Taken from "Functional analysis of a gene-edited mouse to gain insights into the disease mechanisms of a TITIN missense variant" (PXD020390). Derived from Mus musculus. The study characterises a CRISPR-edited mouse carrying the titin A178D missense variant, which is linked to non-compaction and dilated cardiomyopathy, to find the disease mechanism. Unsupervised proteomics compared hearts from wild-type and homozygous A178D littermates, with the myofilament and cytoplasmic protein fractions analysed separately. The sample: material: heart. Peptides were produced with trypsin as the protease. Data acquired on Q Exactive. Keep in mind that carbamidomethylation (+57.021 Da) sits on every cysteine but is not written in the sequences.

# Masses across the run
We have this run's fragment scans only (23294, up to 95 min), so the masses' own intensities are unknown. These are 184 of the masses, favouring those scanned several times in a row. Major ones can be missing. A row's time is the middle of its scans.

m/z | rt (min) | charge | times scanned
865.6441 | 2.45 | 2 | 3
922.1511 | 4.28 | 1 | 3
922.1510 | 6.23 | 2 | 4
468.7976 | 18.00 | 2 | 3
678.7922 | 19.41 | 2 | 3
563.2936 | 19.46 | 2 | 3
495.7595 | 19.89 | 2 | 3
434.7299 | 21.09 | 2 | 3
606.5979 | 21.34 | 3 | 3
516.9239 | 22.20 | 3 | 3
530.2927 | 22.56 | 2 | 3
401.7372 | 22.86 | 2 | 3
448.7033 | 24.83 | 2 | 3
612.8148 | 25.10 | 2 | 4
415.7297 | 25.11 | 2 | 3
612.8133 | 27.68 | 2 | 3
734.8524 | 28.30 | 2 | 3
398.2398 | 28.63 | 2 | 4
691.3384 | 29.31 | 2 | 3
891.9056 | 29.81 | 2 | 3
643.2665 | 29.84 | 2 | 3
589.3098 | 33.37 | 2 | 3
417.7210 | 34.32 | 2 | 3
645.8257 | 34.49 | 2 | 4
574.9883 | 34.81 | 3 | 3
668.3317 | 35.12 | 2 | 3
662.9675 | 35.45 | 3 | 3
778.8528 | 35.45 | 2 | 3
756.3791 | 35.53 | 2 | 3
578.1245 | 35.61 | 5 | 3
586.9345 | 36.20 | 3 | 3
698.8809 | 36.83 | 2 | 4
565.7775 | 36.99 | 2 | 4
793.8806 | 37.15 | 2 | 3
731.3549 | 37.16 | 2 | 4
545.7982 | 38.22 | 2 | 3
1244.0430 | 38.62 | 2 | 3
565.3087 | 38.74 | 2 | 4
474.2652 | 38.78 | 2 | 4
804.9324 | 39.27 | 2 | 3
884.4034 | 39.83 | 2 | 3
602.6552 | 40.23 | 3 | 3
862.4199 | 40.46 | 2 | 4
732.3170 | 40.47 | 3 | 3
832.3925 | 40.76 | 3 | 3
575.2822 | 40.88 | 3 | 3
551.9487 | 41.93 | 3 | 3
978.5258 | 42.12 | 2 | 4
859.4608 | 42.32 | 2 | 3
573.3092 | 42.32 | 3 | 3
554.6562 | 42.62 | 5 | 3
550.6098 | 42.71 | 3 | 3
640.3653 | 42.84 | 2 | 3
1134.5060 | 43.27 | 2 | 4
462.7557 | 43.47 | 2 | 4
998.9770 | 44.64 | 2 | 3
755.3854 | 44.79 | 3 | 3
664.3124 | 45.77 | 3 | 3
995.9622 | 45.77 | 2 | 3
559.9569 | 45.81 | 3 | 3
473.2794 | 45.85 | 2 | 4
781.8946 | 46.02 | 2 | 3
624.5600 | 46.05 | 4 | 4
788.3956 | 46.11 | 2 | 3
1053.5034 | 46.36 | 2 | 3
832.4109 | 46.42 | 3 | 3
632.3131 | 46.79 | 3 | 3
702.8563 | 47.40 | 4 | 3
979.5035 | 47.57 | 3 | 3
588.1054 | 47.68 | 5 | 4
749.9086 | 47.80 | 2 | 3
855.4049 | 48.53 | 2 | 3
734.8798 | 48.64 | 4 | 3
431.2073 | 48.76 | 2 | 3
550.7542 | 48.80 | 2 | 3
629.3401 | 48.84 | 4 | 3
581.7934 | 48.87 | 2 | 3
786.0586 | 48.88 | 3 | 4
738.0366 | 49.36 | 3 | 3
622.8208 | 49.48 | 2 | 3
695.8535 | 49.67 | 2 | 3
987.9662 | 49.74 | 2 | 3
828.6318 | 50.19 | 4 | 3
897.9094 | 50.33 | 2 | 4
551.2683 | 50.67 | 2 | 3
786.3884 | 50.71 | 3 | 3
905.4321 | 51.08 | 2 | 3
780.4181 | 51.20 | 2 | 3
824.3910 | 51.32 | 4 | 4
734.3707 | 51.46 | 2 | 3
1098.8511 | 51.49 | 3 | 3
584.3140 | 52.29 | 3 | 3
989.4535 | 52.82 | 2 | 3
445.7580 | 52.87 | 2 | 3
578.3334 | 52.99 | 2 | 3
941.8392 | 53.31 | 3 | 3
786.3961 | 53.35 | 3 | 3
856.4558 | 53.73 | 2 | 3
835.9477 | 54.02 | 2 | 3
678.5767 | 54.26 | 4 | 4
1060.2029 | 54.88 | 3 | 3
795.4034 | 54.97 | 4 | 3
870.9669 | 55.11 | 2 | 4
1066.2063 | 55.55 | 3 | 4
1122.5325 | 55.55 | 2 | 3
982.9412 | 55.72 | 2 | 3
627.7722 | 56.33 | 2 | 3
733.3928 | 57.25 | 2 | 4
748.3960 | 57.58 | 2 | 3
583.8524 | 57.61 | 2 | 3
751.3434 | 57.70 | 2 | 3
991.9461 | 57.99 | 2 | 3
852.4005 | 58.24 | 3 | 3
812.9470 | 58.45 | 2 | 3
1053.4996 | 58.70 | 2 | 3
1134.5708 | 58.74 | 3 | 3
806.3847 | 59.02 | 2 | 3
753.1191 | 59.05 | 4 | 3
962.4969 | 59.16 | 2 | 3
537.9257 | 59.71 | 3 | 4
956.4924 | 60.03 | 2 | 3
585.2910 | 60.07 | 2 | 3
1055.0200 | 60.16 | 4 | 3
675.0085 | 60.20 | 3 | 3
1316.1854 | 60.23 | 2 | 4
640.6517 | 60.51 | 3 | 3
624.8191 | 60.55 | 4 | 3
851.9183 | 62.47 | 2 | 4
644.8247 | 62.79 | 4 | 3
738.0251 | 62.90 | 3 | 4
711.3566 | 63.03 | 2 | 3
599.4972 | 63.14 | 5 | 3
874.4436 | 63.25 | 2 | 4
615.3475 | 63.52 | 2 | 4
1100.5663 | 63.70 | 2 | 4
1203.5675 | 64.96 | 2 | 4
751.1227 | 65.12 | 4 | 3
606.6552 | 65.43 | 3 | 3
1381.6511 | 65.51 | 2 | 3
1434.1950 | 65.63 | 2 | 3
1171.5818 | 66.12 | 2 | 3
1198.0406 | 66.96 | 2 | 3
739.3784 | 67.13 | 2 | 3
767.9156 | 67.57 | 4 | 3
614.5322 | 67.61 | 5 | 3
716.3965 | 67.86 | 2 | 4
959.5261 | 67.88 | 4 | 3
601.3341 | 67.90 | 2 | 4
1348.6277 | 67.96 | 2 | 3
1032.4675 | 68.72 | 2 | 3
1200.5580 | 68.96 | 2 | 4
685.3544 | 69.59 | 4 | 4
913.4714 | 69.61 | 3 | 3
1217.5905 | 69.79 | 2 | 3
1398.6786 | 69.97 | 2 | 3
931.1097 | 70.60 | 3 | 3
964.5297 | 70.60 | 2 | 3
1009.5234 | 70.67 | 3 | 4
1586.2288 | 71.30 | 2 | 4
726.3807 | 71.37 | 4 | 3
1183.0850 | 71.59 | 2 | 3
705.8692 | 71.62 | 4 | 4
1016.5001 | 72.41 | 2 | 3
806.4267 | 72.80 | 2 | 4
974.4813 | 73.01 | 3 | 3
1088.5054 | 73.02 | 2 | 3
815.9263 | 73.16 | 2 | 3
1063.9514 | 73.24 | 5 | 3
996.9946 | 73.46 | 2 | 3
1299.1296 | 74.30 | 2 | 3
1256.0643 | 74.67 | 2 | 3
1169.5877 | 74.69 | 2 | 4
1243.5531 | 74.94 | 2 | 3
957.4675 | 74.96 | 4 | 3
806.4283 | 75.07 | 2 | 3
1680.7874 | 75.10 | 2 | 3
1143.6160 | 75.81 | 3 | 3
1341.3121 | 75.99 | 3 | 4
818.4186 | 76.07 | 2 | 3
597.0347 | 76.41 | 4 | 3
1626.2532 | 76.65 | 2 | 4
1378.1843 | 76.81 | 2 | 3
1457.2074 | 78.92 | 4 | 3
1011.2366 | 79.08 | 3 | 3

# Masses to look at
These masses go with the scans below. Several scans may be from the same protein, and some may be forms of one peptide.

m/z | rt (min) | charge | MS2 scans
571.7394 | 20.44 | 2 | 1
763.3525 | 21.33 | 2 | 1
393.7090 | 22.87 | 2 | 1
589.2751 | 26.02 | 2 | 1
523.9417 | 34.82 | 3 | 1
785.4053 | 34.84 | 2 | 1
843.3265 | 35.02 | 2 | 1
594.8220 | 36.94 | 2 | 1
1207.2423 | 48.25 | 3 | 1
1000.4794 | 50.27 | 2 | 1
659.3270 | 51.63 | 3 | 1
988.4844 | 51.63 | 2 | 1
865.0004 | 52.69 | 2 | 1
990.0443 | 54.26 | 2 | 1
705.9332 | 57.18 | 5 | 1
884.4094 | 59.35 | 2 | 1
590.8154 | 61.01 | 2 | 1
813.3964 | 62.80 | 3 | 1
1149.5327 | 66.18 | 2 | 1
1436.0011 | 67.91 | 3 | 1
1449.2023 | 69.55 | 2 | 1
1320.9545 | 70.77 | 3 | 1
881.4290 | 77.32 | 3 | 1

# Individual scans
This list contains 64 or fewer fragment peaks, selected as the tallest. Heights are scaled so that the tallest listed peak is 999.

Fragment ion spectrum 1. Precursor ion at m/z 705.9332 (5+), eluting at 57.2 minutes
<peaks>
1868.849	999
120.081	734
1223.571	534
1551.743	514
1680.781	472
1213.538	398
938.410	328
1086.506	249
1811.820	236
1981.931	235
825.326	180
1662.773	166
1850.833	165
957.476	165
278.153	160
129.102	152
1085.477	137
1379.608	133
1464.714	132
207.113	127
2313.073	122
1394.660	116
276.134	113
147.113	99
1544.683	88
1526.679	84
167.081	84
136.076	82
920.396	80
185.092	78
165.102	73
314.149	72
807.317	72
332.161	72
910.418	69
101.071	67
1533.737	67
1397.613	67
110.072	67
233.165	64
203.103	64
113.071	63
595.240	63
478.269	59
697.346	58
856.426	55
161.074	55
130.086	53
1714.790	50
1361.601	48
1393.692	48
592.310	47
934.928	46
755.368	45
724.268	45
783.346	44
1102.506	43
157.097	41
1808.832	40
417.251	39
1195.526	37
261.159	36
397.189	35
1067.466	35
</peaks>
Proposed sequence: FRCPETFFQPSFIGMESAGIHETTYNSIMK - more likely than not
Interpreted peaks:
imm(Q) 101.07
imm(H) 110.07
imm(F) 120.08
y(1)-H2O 129.10
y(1)-NH3 130.09
imm(Y) 136.08
y(1) 147.11
int(PS-CO) 157.10
int(PS-H2O) 167.08
int(PS) 185.09
int(TT) 203.10
int(FI-CO) 233.17
int(FI) 261.16
int(FQ) 276.13
y(2) 278.15
int(PSF-H2O) 314.15
int(PSF) 332.16
y(4) 478.27
y(5) 592.31
y(12)++ 697.35
y(6) 755.37
y(7) 856.43
a(7) 910.42
b(7)-H2O 920.40
y(17)++ 934.93
b(7) 938.41
y(8) 957.48
b(8)-H2O 1067.47
b(8) 1085.48
y(9) 1086.51
b(9)-H2O 1195.53
b(9) 1213.54
y(10) 1223.57
b(11)-H2O 1379.61
y(12) 1393.69
b(11) 1397.61
y(13) 1464.71
b(12)-H2O 1526.68
y(14)-H2O 1533.74
b(12) 1544.68
y(14) 1551.74
y(15)-H2O 1662.77
y(15) 1680.78
b(14) 1714.79
y(16) 1811.82
y(17)-H2O 1850.83
y(17) 1868.85
y(18) 1981.93
y(21) 2313.07

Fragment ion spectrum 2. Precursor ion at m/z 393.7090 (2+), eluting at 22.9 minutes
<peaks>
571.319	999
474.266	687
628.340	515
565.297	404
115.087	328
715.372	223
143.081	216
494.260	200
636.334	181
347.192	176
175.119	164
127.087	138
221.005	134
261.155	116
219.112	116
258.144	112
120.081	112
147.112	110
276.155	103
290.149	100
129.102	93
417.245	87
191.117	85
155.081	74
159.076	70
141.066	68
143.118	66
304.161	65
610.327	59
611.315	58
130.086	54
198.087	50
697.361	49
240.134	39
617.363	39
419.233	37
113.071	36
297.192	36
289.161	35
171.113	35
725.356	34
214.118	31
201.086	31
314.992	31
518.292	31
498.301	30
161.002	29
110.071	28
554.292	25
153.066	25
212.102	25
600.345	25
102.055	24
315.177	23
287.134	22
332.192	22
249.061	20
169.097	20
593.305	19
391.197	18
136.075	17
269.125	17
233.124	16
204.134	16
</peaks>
Proposed sequence: ASGPGLER - almost certain
Interpreted peaks:
imm(E) 102.06
int(GP-CO) 127.09
b(2)-H2O 141.07
int(GL-CO) 143.12
int(GP) 155.08
b(2) 159.08
int(GL) 171.11
y(1) 175.12
b(3)-H2O 198.09
int(GPG) 212.10
y(2)-NH3 287.13
y(2) 304.16
y(3) 417.25
y(4) 474.27
y(5)-NH3 554.29
y(5) 571.32
y(6)-H2O 610.33
y(6)-NH3 611.32
y(6) 628.34
y(7)-H2O 697.36
y(7) 715.37

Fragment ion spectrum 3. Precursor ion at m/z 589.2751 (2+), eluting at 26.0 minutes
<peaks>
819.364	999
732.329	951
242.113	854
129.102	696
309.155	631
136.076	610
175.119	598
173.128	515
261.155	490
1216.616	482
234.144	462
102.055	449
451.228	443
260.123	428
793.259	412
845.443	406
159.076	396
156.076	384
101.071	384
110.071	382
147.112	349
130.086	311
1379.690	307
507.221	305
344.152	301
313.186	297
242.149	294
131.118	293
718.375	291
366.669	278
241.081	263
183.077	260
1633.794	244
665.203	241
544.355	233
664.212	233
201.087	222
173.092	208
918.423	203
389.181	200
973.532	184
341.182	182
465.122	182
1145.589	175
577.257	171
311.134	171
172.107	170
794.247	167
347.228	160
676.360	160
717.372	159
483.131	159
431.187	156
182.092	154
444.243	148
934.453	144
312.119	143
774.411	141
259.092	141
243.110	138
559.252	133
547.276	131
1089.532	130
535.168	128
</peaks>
Proposed sequence: SATVSPQYTSH - almost certain
Interpreted peaks:
imm(Q) 101.07
imm(H) 110.07
imm(Y) 136.08
y(1) 156.08
b(2) 159.08
b(3)-H2O 242.11
y(2) 243.11
b(3) 260.12
b(4)-H2O 341.18
y(3) 344.15
y(6)++ 366.67
int(PQY) 389.18
y(4) 507.22
int(PQYTS) 577.26
y(6) 732.33
y(7) 819.36
y(8) 918.42

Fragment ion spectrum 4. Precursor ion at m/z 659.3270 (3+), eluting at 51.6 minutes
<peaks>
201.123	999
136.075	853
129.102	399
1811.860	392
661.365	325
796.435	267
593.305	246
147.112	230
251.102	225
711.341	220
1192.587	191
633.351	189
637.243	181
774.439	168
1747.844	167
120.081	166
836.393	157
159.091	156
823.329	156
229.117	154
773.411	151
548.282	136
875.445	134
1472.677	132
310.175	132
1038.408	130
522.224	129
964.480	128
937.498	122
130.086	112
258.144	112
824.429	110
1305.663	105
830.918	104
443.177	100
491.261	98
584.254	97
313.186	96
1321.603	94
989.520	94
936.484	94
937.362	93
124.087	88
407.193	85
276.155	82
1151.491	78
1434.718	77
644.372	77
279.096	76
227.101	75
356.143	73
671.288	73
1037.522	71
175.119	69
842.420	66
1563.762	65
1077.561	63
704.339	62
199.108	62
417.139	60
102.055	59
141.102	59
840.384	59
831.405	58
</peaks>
Proposed sequence: DISPEEIDLKNEPWYK - almost certain
Interpreted peaks:
imm(E) 102.06
y(1)-H2O 129.10
y(1)-NH3 130.09
imm(Y) 136.08
y(1) 147.11
imm(W) 159.09
int(PE-CO) 199.11
a(2) 201.12
int(PE) 227.10
b(2) 229.12
y(2) 310.18
int(PEE) 356.14
int(SPEE) 443.18
int(PEEID) 584.25
y(4) 593.31
b(6) 671.29
y(5)-H2O 704.34
y(13)++ 830.92
y(6) 836.39
y(7) 964.48
y(8) 1077.56
y(9) 1192.59
y(10) 1305.66
y(11) 1434.72
y(12) 1563.76
y(14) 1747.84
b(15)-H2O 1811.86

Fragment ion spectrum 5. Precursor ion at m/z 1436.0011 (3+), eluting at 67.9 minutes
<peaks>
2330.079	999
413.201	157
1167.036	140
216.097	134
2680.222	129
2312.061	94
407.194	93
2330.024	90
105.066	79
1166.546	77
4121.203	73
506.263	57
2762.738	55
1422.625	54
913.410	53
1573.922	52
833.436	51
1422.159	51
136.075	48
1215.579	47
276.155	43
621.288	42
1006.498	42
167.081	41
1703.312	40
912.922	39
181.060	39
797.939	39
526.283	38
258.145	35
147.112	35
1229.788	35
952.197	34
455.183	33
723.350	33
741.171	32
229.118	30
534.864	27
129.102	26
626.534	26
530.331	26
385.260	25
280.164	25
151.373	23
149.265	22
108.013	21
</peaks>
Proposed sequence: SQPSLDLCSYQALYSYVPQNDDELELRDGDIVDVMEK at M+1 - about even
Interpreted peaks:
y(1)-H2O 129.10
imm(Y) 136.08
y(1) 147.11
b(2) 216.10
int(LD) 229.12
y(2)-H2O 258.15
y(2) 276.16
y(3) 407.19
int(PSLD) 413.20
int(PQND) 455.18
y(4) 506.26
int(PSLDL) 526.28
y(5) 621.29
y(7) 833.44
y(20)-H2O 2312.06
y(20) 2330.08

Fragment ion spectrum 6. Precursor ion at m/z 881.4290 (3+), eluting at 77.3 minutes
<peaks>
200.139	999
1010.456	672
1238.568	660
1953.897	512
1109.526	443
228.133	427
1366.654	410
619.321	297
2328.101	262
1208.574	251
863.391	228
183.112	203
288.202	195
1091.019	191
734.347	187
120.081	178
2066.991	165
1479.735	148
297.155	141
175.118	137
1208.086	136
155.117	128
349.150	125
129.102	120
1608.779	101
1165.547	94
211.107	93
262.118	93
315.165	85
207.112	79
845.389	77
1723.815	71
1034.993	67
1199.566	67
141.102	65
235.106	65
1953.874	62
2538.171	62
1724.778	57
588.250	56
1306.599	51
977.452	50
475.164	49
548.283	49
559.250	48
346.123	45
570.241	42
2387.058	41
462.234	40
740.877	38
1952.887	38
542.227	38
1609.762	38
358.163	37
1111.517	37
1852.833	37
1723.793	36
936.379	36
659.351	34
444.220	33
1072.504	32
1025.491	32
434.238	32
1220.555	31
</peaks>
Proposed sequence: NLSFNITEDELKEVFEDAMEIR - almost certain
Interpreted peaks:
imm(F) 120.08
y(1) 175.12
a(2) 200.14
int(SF-CO) 207.11
b(2)-NH3 211.11
b(2) 228.13
int(SF) 235.11
int(FN) 262.12
y(2) 288.20
b(3)-H2O 297.16
b(3) 315.17
int(TED) 346.12
int(SFN) 349.15
a(4) 434.24
b(4)-H2O 444.22
b(4) 462.23
int(TEDE) 475.16
y(4) 548.28
b(5)-NH3 559.25
y(5) 619.32
y(6) 734.35
y(7) 863.39
y(16)++ 977.45
y(8) 1010.46
y(17)-NH3++ 1025.49
y(18)++ 1091.02
y(9) 1109.53
y(20)-NH3++ 1199.57
y(10)-H2O 1220.56
y(10) 1238.57
y(11) 1366.65
y(12) 1479.74
y(13) 1608.78
y(14) 1723.82
y(16) 1953.90
y(17) 2066.99
y(19) 2328.10

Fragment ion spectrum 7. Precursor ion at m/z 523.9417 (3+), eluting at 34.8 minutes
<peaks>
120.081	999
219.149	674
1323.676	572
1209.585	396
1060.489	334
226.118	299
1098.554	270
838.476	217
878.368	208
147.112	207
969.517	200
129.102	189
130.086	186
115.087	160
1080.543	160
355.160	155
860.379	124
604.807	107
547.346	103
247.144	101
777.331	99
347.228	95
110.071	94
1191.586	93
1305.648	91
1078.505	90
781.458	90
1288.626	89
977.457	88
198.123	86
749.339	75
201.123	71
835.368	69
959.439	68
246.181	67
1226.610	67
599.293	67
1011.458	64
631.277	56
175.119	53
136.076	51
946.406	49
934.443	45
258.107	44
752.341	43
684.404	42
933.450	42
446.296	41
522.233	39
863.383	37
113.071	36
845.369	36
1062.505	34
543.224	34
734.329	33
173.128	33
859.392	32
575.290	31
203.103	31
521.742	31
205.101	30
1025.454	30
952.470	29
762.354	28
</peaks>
Proposed sequence: FVPQEMGPHTVTVK - almost certain
Interpreted peaks:
imm(H) 110.07
imm(F) 120.08
y(1)-H2O 129.10
y(1)-NH3 130.09
y(1) 147.11
int(TV-CO) 173.13
int(PQ-CO) 198.12
int(TV) 201.12
a(2) 219.15
int(PQ) 226.12
y(2) 246.18
b(2) 247.14
int(QE) 258.11
y(3) 347.23
int(PQE) 355.16
y(4) 446.30
int(PQEMG) 543.22
y(5) 547.35
y(11)-H2O++ 604.81
y(6) 684.40
y(7) 781.46
y(8) 838.48
y(9) 969.52
y(10)-H2O 1080.54
y(10) 1098.55
y(11)-NH3 1209.59
y(11) 1226.61
y(12)-H2O 1305.65
y(12) 1323.68

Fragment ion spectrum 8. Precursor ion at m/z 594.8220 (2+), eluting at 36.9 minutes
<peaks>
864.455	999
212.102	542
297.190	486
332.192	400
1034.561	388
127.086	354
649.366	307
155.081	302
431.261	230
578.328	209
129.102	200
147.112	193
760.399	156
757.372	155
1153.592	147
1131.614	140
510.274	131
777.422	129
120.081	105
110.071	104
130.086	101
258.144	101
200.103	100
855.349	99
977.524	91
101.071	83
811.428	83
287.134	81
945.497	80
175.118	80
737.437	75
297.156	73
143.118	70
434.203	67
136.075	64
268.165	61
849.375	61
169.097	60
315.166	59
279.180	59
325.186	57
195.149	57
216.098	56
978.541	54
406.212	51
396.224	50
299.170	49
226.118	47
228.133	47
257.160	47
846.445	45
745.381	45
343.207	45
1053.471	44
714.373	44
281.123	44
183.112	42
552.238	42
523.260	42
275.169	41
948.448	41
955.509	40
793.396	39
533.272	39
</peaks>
Proposed sequence: GPGLSQAFVGQK - almost certain
Interpreted peaks:
imm(Q) 101.07
imm(F) 120.08
a(2) 127.09
y(1)-H2O 129.10
y(1)-NH3 130.09
y(1) 147.11
b(2) 155.08
int(QA) 200.10
b(3) 212.10
int(SQ) 216.10
y(2)-H2O 257.16
y(2)-NH3 258.14
int(PGL) 268.17
y(2) 275.17
int(SQA) 287.13
a(4) 297.19
y(3)-NH3 315.17
b(4) 325.19
y(3) 332.19
y(4) 431.26
int(SQAF) 434.20
y(5) 578.33
y(6) 649.37
y(7)-NH3 760.40
y(7) 777.42
y(8)-H2O 846.45
y(8) 864.46
y(10) 1034.56
y(11) 1131.61

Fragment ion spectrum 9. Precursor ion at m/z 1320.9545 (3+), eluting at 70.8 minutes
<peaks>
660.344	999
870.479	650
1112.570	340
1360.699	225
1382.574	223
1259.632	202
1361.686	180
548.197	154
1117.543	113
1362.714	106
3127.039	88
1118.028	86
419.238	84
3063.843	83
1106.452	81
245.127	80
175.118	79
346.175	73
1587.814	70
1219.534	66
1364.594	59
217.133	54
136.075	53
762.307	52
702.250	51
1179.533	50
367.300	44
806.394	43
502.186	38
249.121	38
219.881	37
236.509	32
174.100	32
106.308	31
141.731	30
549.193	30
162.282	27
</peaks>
Proposed sequence: DNKDGSCTVEYIPFTPGDYDVNITFGGQPIPGSPFR - highly likely
Interpreted peaks:
imm(Y) 136.08
y(1) 175.12
y(4)-NH3++ 245.13
int(FT) 249.12
int(PFT) 346.18
y(3) 419.24
int(PGDYD) 548.20
y(6) 660.34
y(8) 870.48
b(10) 1106.45
y(11) 1112.57
y(21)++ 1117.54
y(12) 1259.63
y(13) 1360.70
b(12)-H2O 1364.59
b(12) 1382.57
y(15) 1587.81

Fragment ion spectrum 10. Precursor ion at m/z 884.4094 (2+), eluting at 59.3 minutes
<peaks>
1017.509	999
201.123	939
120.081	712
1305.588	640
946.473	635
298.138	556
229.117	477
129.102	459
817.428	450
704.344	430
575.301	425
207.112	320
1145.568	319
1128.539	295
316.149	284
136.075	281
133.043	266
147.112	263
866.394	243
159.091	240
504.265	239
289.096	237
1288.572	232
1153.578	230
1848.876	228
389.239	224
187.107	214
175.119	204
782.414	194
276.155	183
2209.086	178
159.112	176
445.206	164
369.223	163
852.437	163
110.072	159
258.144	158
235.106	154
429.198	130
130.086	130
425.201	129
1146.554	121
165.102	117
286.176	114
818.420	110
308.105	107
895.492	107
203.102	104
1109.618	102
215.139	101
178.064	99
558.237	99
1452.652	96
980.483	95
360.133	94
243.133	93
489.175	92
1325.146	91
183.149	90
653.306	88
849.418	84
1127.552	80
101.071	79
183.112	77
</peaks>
Proposed sequence: DLSFCQAELEADLEK - almost certain
Interpreted peaks:
imm(Q) 101.07
imm(F) 120.08
y(1)-H2O 129.10
y(1)-NH3 130.09
imm(C(cam)) 133.04
y(1) 147.11
a(2) 201.12
int(SF-CO) 207.11
int(EL-CO) 215.14
b(2) 229.12
int(SF) 235.11
int(EL) 243.13
y(2)-H2O 258.14
y(2) 276.16
int(CQ) 289.10
b(3)-H2O 298.14
int(FC) 308.11
b(3) 316.15
int(CQA) 360.13
y(3) 389.24
int(LEAD) 429.20
b(4)-H2O 445.21
int(CQAE) 489.18
y(4) 504.27
y(5) 575.30
y(11)++ 653.31
y(6) 704.34
y(7) 817.43
y(8) 946.47
y(9) 1017.51
y(10)-H2O 1127.55
y(10)-NH3 1128.54
y(10) 1145.57
y(11)-NH3 1288.57
y(11) 1305.59
y(12) 1452.65

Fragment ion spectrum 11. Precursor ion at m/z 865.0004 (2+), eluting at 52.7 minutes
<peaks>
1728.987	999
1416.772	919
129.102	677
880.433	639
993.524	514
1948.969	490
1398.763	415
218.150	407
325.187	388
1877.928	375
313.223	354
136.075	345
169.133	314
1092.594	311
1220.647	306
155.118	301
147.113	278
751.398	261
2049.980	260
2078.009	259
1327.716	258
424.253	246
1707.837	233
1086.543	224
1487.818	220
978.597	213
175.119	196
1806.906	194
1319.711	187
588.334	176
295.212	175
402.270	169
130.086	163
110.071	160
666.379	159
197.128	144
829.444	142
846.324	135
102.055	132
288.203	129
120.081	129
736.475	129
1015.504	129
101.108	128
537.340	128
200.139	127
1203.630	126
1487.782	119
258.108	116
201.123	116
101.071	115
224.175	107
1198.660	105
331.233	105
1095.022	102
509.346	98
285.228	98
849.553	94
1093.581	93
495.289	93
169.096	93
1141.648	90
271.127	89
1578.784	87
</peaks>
Proposed sequence: KLAPVQVLEYGEAIAK - almost certain
Interpreted peaks:
imm(Q) 101.07
a(1) 101.11
imm(E) 102.06
y(1)-H2O 129.10
y(1)-NH3 130.09
imm(Y) 136.08
y(1) 147.11
int(AP) 169.10
int(PV-CO) 169.13
int(PV) 197.13
y(2)-H2O 200.14
y(2)-NH3 201.12
y(2) 218.15
b(2)-H2O 224.18
int(GEA) 258.11
a(3) 285.23
b(3)-H2O 295.21
b(3) 313.22
int(PVQ) 325.19
y(3) 331.23
y(4) 402.27
int(PVQV) 424.25
b(5) 509.35
int(PVQVL) 537.34
y(6) 588.33
int(PVQVLE) 666.38
b(7) 736.48
y(7) 751.40
b(8) 849.55
y(8) 880.43
b(9) 978.60
y(9) 993.52
y(10) 1092.59
b(10) 1141.65
y(11)-NH3 1203.63
y(11) 1220.65
y(12) 1319.71
b(12) 1327.72
b(13) 1398.76
y(13) 1416.77
y(14) 1487.82
precursor 1728.99

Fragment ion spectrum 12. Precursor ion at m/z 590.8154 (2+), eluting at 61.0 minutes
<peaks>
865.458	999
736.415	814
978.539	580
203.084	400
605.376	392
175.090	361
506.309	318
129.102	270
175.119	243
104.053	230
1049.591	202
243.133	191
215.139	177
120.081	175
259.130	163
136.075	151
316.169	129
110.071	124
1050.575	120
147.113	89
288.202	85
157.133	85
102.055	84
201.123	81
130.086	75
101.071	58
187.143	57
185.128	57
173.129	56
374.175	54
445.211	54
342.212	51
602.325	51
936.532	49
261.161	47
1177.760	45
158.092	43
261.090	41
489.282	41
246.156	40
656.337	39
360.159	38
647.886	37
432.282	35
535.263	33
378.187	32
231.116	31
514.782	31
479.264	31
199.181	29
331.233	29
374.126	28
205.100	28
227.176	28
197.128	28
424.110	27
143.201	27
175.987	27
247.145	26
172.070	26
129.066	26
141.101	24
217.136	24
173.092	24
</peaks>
Proposed sequence: MALEMVFLAR - almost certain
Interpreted peaks:
imm(E) 102.06
imm(M) 104.05
imm(F) 120.08
int(AL-CO) 157.13
y(1)-NH3 158.09
a(2) 175.09
y(1) 175.12
int(AL) 185.13
b(2) 203.08
int(LE-CO) 215.14
int(MV) 231.12
int(LE) 243.13
y(2) 246.16
int(VF) 247.15
int(EM) 261.09
int(FL) 261.16
b(3) 316.17
y(3)-NH3 342.21
int(EMV) 360.16
int(LEM) 374.18
b(4) 445.21
y(4)-NH3 489.28
y(4) 506.31
y(5) 605.38
y(6) 736.42
y(7) 865.46
y(8) 978.54
y(9) 1049.59

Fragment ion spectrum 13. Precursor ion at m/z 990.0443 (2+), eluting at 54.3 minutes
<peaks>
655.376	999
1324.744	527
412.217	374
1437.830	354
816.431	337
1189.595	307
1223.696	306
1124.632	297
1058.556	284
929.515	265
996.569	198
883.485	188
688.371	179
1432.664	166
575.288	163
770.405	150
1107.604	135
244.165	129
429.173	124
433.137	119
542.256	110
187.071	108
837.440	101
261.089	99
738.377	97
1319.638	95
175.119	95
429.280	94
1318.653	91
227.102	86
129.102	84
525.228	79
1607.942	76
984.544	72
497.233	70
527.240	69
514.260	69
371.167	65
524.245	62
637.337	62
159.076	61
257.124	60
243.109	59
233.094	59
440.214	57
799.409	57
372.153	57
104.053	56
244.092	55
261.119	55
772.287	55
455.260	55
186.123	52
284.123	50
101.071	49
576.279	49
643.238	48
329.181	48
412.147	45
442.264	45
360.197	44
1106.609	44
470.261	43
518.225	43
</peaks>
Proposed sequence: DAGQGLLTVQILDPEGKPK - almost certain
Interpreted peaks:
imm(Q) 101.07
y(1)-H2O 129.10
a(2) 159.08
int(GK) 186.12
b(2) 187.07
int(PE) 227.10
int(GQG) 243.11
b(3) 244.09
y(2) 244.17
int(AGQ) 257.12
int(PEG) 284.12
int(TVQ) 329.18
b(4) 372.15
b(5)-NH3 412.15
int(PEGK) 412.22
b(5) 429.17
y(4) 429.28
int(LTVQ) 442.26
int(QILD) 470.26
a(6) 514.26
b(6)-H2O 524.25
b(6)-NH3 525.23
b(6) 542.26
y(6) 655.38
b(8)-H2O 738.38
y(7) 770.41
b(9)-H2O 837.44
y(8) 883.49
y(9) 996.57
y(10)-H2O 1106.61
y(10)-NH3 1107.60
y(10) 1124.63
y(11) 1223.70
y(12) 1324.74
y(13) 1437.83
y(15) 1607.94
Probably mixed in: MEGDLNEMEIQLSQANR (2+, m/z 989.45): y(1) 175.12, b(2) 261.09, y(3) 360.20, b(4) 433.14, y(5) 575.29, y(6) 688.37, y(7) 816.43, y(8) 929.52, y(9) 1058.56, y(10) 1189.60

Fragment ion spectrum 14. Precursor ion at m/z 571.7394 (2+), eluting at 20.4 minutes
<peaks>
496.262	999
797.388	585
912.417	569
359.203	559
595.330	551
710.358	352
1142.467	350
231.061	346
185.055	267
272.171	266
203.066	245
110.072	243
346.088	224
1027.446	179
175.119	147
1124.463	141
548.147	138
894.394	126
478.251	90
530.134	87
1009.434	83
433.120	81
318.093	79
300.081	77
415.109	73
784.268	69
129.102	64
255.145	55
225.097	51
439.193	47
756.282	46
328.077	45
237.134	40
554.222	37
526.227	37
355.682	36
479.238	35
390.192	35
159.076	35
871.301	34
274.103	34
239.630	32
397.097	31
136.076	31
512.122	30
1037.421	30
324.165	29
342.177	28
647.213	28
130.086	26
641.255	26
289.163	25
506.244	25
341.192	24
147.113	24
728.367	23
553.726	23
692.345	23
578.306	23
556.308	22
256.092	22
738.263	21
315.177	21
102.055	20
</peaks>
Proposed sequence: DDDSDVHSPR - almost certain
Interpreted peaks:
imm(H) 110.07
y(1) 175.12
a(2) 203.07
int(HS) 225.10
b(2) 231.06
int(VH) 237.13
y(2)-NH3 255.15
y(2) 272.17
y(5)-H2O++ 289.16
a(3) 318.09
int(VHS) 324.17
b(3)-H2O 328.08
y(3)-H2O 341.19
y(3)-NH3 342.18
b(3) 346.09
y(6)++ 355.68
y(3) 359.20
y(7)-H2O++ 390.19
b(4)-H2O 415.11
b(4) 433.12
int(SDVH) 439.19
y(4)-H2O 478.25
y(4)-NH3 479.24
y(4) 496.26
b(5)-H2O 530.13
b(5) 548.15
y(5)-NH3 578.31
y(5) 595.33
b(6) 647.21
y(6)-H2O 692.35
y(6) 710.36
a(7) 756.28
b(7) 784.27
y(7) 797.39
b(8) 871.30
y(8) 912.42
y(9)-H2O 1009.43
y(9) 1027.45
precursor 1142.47

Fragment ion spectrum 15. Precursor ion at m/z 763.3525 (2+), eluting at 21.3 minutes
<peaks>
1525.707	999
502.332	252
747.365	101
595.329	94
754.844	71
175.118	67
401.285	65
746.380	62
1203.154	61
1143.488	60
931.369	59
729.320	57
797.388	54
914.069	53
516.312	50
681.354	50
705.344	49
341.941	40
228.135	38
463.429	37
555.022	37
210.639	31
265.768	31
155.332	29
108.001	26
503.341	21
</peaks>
Against scan 14, the neutral mass is about 383.23 Da heavier. Shared peaks include that scan's y(1), y(5) and y(7). Moved by the same mass: that scan's b(3) to 729.32 (b(6) here), b(5) to 931.37 (b(8) here).
Proposed sequence: LNRDDDSDVHSPR - highly likely
Interpreted peaks:
y(1) 175.12
b(2) 228.14
y(5) 595.33
b(6) 729.32
precursor-NH3++ 754.84
y(7) 797.39
b(8) 931.37

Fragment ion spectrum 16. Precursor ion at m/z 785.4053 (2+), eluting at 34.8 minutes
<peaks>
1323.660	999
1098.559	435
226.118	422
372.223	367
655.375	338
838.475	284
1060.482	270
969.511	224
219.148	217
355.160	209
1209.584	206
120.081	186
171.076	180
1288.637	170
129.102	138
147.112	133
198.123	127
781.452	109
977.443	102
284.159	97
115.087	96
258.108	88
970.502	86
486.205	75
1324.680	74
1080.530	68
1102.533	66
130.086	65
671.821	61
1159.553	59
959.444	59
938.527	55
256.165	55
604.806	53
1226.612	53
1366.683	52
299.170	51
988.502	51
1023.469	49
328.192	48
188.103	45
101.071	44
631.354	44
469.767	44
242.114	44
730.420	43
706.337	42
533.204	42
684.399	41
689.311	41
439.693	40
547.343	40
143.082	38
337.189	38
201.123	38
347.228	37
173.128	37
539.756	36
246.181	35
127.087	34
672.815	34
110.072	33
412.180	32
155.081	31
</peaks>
Same neutral mass as scan 7, in a different charge state and at about the same time. Recurring here: scan 7's y(5), y(6), y(7), y(8), y(9), y(10), y(11) and y(12).
Proposed sequence: FVPQEMGPHTVTVK - almost certain
Interpreted peaks:
imm(Q) 101.07
imm(H) 110.07
imm(F) 120.08
int(GP-CO) 127.09
y(1)-H2O 129.10
y(1)-NH3 130.09
y(1) 147.11
int(GP) 155.08
int(TV-CO) 173.13
int(PQ-CO) 198.12
int(TV) 201.12
a(2) 219.15
int(PQ) 226.12
y(2) 246.18
int(QE) 258.11
y(3) 347.23
int(PQE) 355.16
y(5) 547.34
y(11)-H2O++ 604.81
y(6) 684.40
y(7) 781.45
y(8) 838.48
y(9) 969.51
b(9) 1023.47
y(10) 1098.56
y(11)-NH3 1209.58
y(11) 1226.61
y(12) 1323.66
Probably mixed in: TTQQNISNVSYKEEVGAGTAVR (3+, m/z 784.73): y(7) 631.35, y(8) 730.42, y(10) 988.50, y(13) 1366.68

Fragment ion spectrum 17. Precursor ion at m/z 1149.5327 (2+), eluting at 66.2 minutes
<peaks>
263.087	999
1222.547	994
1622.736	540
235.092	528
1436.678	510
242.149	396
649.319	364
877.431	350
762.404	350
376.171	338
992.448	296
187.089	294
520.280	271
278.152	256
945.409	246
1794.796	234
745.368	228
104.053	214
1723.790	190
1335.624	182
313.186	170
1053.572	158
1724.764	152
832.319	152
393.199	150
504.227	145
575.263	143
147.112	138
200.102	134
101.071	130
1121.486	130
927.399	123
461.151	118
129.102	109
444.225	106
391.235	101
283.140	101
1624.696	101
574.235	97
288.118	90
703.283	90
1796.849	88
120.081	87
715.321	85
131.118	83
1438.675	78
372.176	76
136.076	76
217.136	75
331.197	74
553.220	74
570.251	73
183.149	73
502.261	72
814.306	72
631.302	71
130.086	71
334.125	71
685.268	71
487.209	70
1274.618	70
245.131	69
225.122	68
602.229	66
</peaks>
Proposed sequence: MMLQATGETITEDDIEELMK - almost certain
Interpreted peaks:
imm(Q) 101.07
imm(M) 104.05
y(1)-H2O 129.10
y(1)-NH3 130.09
y(1) 147.11
int(QA) 200.10
int(ML-CO) 217.14
a(2) 235.09
int(LQ) 242.15
int(ML) 245.13
b(2) 263.09
y(2) 278.15
int(TGE) 288.12
int(LQA) 313.19
int(IEE) 372.18
b(3) 376.17
y(3) 391.24
int(MLQA) 444.23
int(TEDD) 461.15
y(4)-H2O 502.26
b(4) 504.23
y(4) 520.28
b(5) 575.26
y(5)-H2O 631.30
y(5) 649.32
b(7)-H2O 715.32
y(6)-NH3 745.37
y(6) 762.40
y(7) 877.43
b(9)-H2O 945.41
y(8) 992.45
y(10) 1222.55
y(11) 1335.62
y(12) 1436.68
y(14) 1622.74
y(15) 1723.79

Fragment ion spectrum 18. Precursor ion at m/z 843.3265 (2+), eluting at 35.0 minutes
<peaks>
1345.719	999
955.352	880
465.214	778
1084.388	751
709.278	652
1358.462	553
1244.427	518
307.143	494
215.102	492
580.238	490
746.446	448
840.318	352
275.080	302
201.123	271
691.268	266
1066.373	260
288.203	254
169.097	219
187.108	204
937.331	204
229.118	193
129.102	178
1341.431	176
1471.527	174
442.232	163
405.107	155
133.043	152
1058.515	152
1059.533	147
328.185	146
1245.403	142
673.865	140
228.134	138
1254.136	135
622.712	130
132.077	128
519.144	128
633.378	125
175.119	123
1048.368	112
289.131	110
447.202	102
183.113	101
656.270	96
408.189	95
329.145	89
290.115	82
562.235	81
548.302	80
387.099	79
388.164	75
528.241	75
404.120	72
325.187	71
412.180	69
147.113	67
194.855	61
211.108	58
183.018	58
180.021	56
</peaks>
Proposed sequence: VDINCEDMEDGTCK - almost certain
Interpreted peaks:
y(1)-H2O 129.10
imm(C(cam)) 133.04
y(1) 147.11
a(2) 187.11
int(DI-CO) 201.12
b(2) 215.10
int(IN) 228.13
int(DI) 229.12
int(NC) 275.08
y(2)-H2O 289.13
y(2)-NH3 290.12
y(2) 307.14
b(3) 328.19
int(CED-H2O) 387.10
int(INC) 388.16
int(NCE) 404.12
int(CED) 405.11
y(3) 408.19
b(4) 442.23
y(4)-H2O 447.20
y(4) 465.21
y(5) 580.24
y(10)++ 622.71
y(6)-H2O 691.27
y(6) 709.28
y(7) 840.32
y(8)-H2O 937.33
y(8) 955.35
y(9)-H2O 1066.37
y(9) 1084.39
y(10) 1244.43
y(11)-NH3 1341.43
y(11) 1358.46

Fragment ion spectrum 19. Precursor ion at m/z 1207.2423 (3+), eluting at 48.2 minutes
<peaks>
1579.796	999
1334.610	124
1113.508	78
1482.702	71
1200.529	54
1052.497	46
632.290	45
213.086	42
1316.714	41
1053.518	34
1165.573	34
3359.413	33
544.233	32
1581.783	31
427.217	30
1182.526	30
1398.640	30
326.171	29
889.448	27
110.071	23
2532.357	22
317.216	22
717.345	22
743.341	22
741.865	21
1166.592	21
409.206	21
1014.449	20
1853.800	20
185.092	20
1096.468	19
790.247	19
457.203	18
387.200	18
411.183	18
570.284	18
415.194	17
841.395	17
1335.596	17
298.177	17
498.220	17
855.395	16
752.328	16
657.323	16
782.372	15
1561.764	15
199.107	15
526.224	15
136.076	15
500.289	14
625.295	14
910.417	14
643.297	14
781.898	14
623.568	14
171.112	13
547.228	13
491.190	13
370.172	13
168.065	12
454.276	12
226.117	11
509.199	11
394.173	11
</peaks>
Proposed sequence: SPSANSPQSSAVSPTPDITSEPPGYIYSSNFHAVK - highly likely
Interpreted peaks:
imm(H) 110.07
imm(Y) 136.08
int(AV) 171.11
b(2) 185.09
int(PT) 199.11
int(PD) 213.09
int(PQ) 226.12
y(3) 317.22
int(PDI) 326.17
int(PSAN) 370.17
int(PTPD) 411.18
int(PPGY) 415.19
int(TPDI) 427.22
y(4) 454.28
b(5) 457.20
b(6)-H2O 526.22
b(6) 544.23
int(PQSSAV) 570.28
y(13)++ 741.87
b(8)-NH3 752.33
y(8) 889.45
b(11) 1014.45
y(9) 1052.50
b(12)-NH3 1096.47
b(12) 1113.51
y(10) 1165.57
b(13)-H2O 1182.53
b(13) 1200.53
b(15) 1398.64
y(14)-H2O 1561.76
y(14) 1579.80

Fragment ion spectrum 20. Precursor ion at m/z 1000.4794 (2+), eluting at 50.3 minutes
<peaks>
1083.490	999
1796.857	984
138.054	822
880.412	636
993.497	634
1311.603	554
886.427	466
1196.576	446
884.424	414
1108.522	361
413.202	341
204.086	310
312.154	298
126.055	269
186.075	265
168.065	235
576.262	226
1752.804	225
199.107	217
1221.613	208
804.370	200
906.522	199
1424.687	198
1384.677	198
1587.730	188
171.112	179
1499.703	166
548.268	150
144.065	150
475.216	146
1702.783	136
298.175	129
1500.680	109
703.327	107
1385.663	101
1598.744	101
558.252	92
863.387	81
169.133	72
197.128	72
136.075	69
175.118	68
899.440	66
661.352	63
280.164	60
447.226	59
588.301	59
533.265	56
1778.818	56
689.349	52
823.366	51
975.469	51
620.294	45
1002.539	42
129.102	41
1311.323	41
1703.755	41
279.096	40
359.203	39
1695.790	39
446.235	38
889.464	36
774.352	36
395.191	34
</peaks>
Proposed sequence: TPVDYIDLPYSSSPSR with O-linked sugar of composition HexNAc1 (+203.079 Da) (unlocalised) - highly likely
Interpreted peaks:
imm(Y) 136.08
oxonium HexNAc fragment 138.05
oxonium HexNAc fragment 144.07
oxonium HexNAc-2H2O 168.07
int(PV-CO) 169.13
a(2) 171.11
y(1) 175.12
oxonium HexNAc-H2O 186.08
int(PV) 197.13
b(2) 199.11
oxonium HexNAc 204.09
int(DY) 279.10
b(3)-H2O 280.16
b(3) 298.18
int(PVD) 312.15
y(3) 359.20
b(4)-H2O 395.19
b(4) 413.20
y(4) 446.24
int(PVDY) 475.22
y(5) 533.27
a(5) 548.27
b(5)-H2O 558.25
b(5) 576.26
int(PVDYI) 588.30
y(6) 620.29
a(6) 661.35
b(6) 689.35
int(PVDYID) 703.33
b(7) 804.37
y(8)-NH3 863.39
y(8) 880.41
b(8)-H2O 899.44
y(9) 993.50
y(10) 1108.52
y(11) 1221.61
y(12) 1384.68
y(13) 1499.70
Y0 1796.86

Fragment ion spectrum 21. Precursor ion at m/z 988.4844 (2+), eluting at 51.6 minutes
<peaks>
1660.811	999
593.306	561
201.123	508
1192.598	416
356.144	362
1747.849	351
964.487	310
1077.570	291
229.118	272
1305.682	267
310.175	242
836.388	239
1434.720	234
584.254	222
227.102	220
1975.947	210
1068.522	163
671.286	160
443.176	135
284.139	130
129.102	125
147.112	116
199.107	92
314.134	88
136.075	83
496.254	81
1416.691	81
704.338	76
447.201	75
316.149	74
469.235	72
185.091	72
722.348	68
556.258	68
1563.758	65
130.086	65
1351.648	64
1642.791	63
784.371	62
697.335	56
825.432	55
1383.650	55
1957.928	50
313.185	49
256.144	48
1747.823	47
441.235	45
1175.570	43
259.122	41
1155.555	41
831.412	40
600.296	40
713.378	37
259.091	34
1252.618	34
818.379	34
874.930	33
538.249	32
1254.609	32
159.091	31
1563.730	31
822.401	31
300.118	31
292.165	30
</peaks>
The same neutral mass as scan 4, at another charge and at about the same time. Shared peaks include scan 4's y(6), y(7), y(8), y(9), y(10), y(11), y(12) and y(14).
Proposed sequence: DISPEEIDLKNEPWYK - almost certain
Interpreted peaks:
y(1)-H2O 129.10
y(1)-NH3 130.09
imm(Y) 136.08
y(1) 147.11
imm(W) 159.09
int(SP) 185.09
int(PE-CO) 199.11
a(2) 201.12
int(PE) 227.10
b(2) 229.12
int(PW-CO) 256.14
int(EE) 259.09
int(PW) 284.14
y(2)-H2O 292.17
y(2) 310.18
int(SPE) 314.13
b(3) 316.15
int(PEE) 356.14
int(SPEE) 443.18
int(PWY) 447.20
y(3) 496.25
int(PEEID) 584.25
y(4) 593.31
b(6) 671.29
int(PEEIDL) 697.34
y(5)-H2O 704.34
y(5) 722.35
b(7) 784.37
y(6)-H2O 818.38
y(13)-NH3++ 822.40
y(6) 836.39
y(7) 964.49
y(8) 1077.57
y(9)-NH3 1175.57
y(9) 1192.60
b(11) 1254.61
y(10) 1305.68
b(12) 1383.65
y(11) 1434.72
y(12) 1563.76
y(13) 1660.81
y(14) 1747.85
precursor 1975.95

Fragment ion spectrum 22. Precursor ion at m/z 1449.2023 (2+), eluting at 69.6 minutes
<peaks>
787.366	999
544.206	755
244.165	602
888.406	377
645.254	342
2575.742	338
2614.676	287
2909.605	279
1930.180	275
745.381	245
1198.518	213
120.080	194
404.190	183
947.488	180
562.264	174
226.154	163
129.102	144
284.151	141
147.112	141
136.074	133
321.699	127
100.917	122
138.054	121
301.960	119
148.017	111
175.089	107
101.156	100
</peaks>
Proposed sequence: AFQGVLELEGVEGQELFYTPEMADPK - about even
Interpreted peaks:
imm(F) 120.08
y(1)-H2O 129.10
imm(Y) 136.07
y(1) 147.11
y(2)-H2O 226.15
y(2) 244.17
b(4) 404.19
int(PEMAD) 544.21
b(7) 745.38
y(7) 787.37
y(8) 888.41

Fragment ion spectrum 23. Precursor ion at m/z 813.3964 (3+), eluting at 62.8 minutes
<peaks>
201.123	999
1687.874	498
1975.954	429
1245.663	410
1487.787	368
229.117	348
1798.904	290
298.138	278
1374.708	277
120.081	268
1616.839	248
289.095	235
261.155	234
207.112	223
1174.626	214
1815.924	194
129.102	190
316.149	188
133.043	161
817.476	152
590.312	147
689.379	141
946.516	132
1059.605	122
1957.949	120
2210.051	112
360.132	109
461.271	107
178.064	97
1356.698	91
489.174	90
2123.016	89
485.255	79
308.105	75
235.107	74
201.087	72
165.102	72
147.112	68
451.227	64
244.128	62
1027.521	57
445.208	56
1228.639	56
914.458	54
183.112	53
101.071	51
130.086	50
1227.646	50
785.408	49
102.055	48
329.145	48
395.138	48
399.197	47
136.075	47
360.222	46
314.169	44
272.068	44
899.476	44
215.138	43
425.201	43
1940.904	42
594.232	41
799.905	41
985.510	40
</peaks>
Relative to scan 10, this peptide measures about 670.36 Da heavier. Recurring here: scan 10's b(2), b(3) and y(1). Shifted by that mass: scan 10's y(2) to 946.52 (y(8) here), y(3) to 1059.61 (y(9) here), y(4) to 1174.63 (y(10) here), y(5) to 1245.66 (y(11) here), y(6) to 1374.71 (y(12) here).
Proposed sequence: DLSFCQAELEADLEKVETVNK - almost certain
Interpreted peaks:
imm(Q) 101.07
imm(E) 102.06
imm(F) 120.08
y(1)-H2O 129.10
y(1)-NH3 130.09
imm(C(cam)) 133.04
y(1) 147.11
int(AE) 201.09
a(2) 201.12
int(SF-CO) 207.11
b(2) 229.12
int(SF) 235.11
y(2)-NH3 244.13
y(2) 261.16
int(CQ) 289.10
b(3)-H2O 298.14
int(FC) 308.11
int(AEL) 314.17
b(3) 316.15
int(QAE) 329.15
int(CQA) 360.13
y(3) 360.22
int(SFC) 395.14
b(4)-H2O 445.21
y(4) 461.27
int(CQAE) 489.17
y(5) 590.31
y(6) 689.38
y(7) 817.48
y(8) 946.52
y(9) 1059.61
y(10) 1174.63
y(11)-H2O 1227.65
y(11)-NH3 1228.64
y(11) 1245.66
y(12)-H2O 1356.70
y(12) 1374.71
y(13) 1487.79
y(14) 1616.84
y(15) 1687.87
y(16)-NH3 1798.90
y(16) 1815.92
y(17)-H2O 1957.95
y(17) 1975.95
y(18) 2123.02
y(19) 2210.05

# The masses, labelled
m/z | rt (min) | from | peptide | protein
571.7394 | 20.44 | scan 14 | DDDSDVHSPR | Sorbs1
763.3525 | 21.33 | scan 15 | LNRDDDSDVHSPR | Sorbs1
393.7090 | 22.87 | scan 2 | ASGPGLER | Flnc
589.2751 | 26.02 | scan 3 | SATVSPQYTSH | a variant or close relative of Sorbs1
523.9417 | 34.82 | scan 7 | FVPQEMGPHTVTVK | Flnc
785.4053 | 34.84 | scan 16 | FVPQEMGPHTVTVK | Flnc
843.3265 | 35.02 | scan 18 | VDINCEDMEDGTCK | Flnc
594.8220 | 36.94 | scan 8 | GPGLSQAFVGQK | Flnc
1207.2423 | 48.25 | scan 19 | SPSANSPQSSAVSPTPDITSEPPGYIYSSNFHAVK | Sorbs1
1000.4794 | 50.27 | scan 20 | TPVDYIDLPYSSSPSR with O-linked sugar of composition HexNAc1 (+203.079 Da); the site is not settled | Sorbs1
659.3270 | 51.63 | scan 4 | DISPEEIDLKNEPWYK | Sorbs1
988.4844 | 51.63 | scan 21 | DISPEEIDLKNEPWYK | Sorbs1
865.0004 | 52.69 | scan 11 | KLAPVQVLEYGEAIAK | Sorbs1
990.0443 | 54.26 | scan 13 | DAGQGLLTVQILDPEGKPK | Flnc
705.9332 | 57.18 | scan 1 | FRCPETFFQPSFIGMESAGIHETTYNSIMK (uncertain) | -
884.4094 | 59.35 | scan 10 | DLSFCQAELEADLEK | Sorbs1
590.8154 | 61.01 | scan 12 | MALEMVFLAR | Agrn
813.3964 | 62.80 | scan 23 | DLSFCQAELEADLEKVETVNK | Sorbs1
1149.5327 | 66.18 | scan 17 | MMLQATGETITEDDIEELMK | Tnnc1
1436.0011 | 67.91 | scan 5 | SQPSLDLCSYQALYSYVPQNDDELELRDGDIVDVMEK at M+1 (uncertain) | Sorbs1, if the peptide is right
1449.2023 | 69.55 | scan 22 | AFQGVLELEGVEGQELFYTPEMADPK (uncertain) | Agrn, if the peptide is right
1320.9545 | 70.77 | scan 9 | DNKDGSCTVEYIPFTPGDYDVNITFGGQPIPGSPFR | Flnc
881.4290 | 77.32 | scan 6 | NLSFNITEDELKEVFEDAMEIR | Ncl

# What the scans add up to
- Scans 2, 7, 8, 9, 13, 16 and 18: 6 peptides of Filamin-C (Flnc, Q8VHX6). These scans cover residues 1161-1168, 1400-1435, 1569-1587, 2085-2098, 2279-2292 and 2643-2654 of its 2726 residues.
- Scans 3, 4, 10, 11, 14, 15, 19, 20, 21 and 23: 9 peptides of Sorbin and SH3 domain-containing protein 1 (Sorbs1, Q62417) or of its close relatives. Scan 5 may belong here too.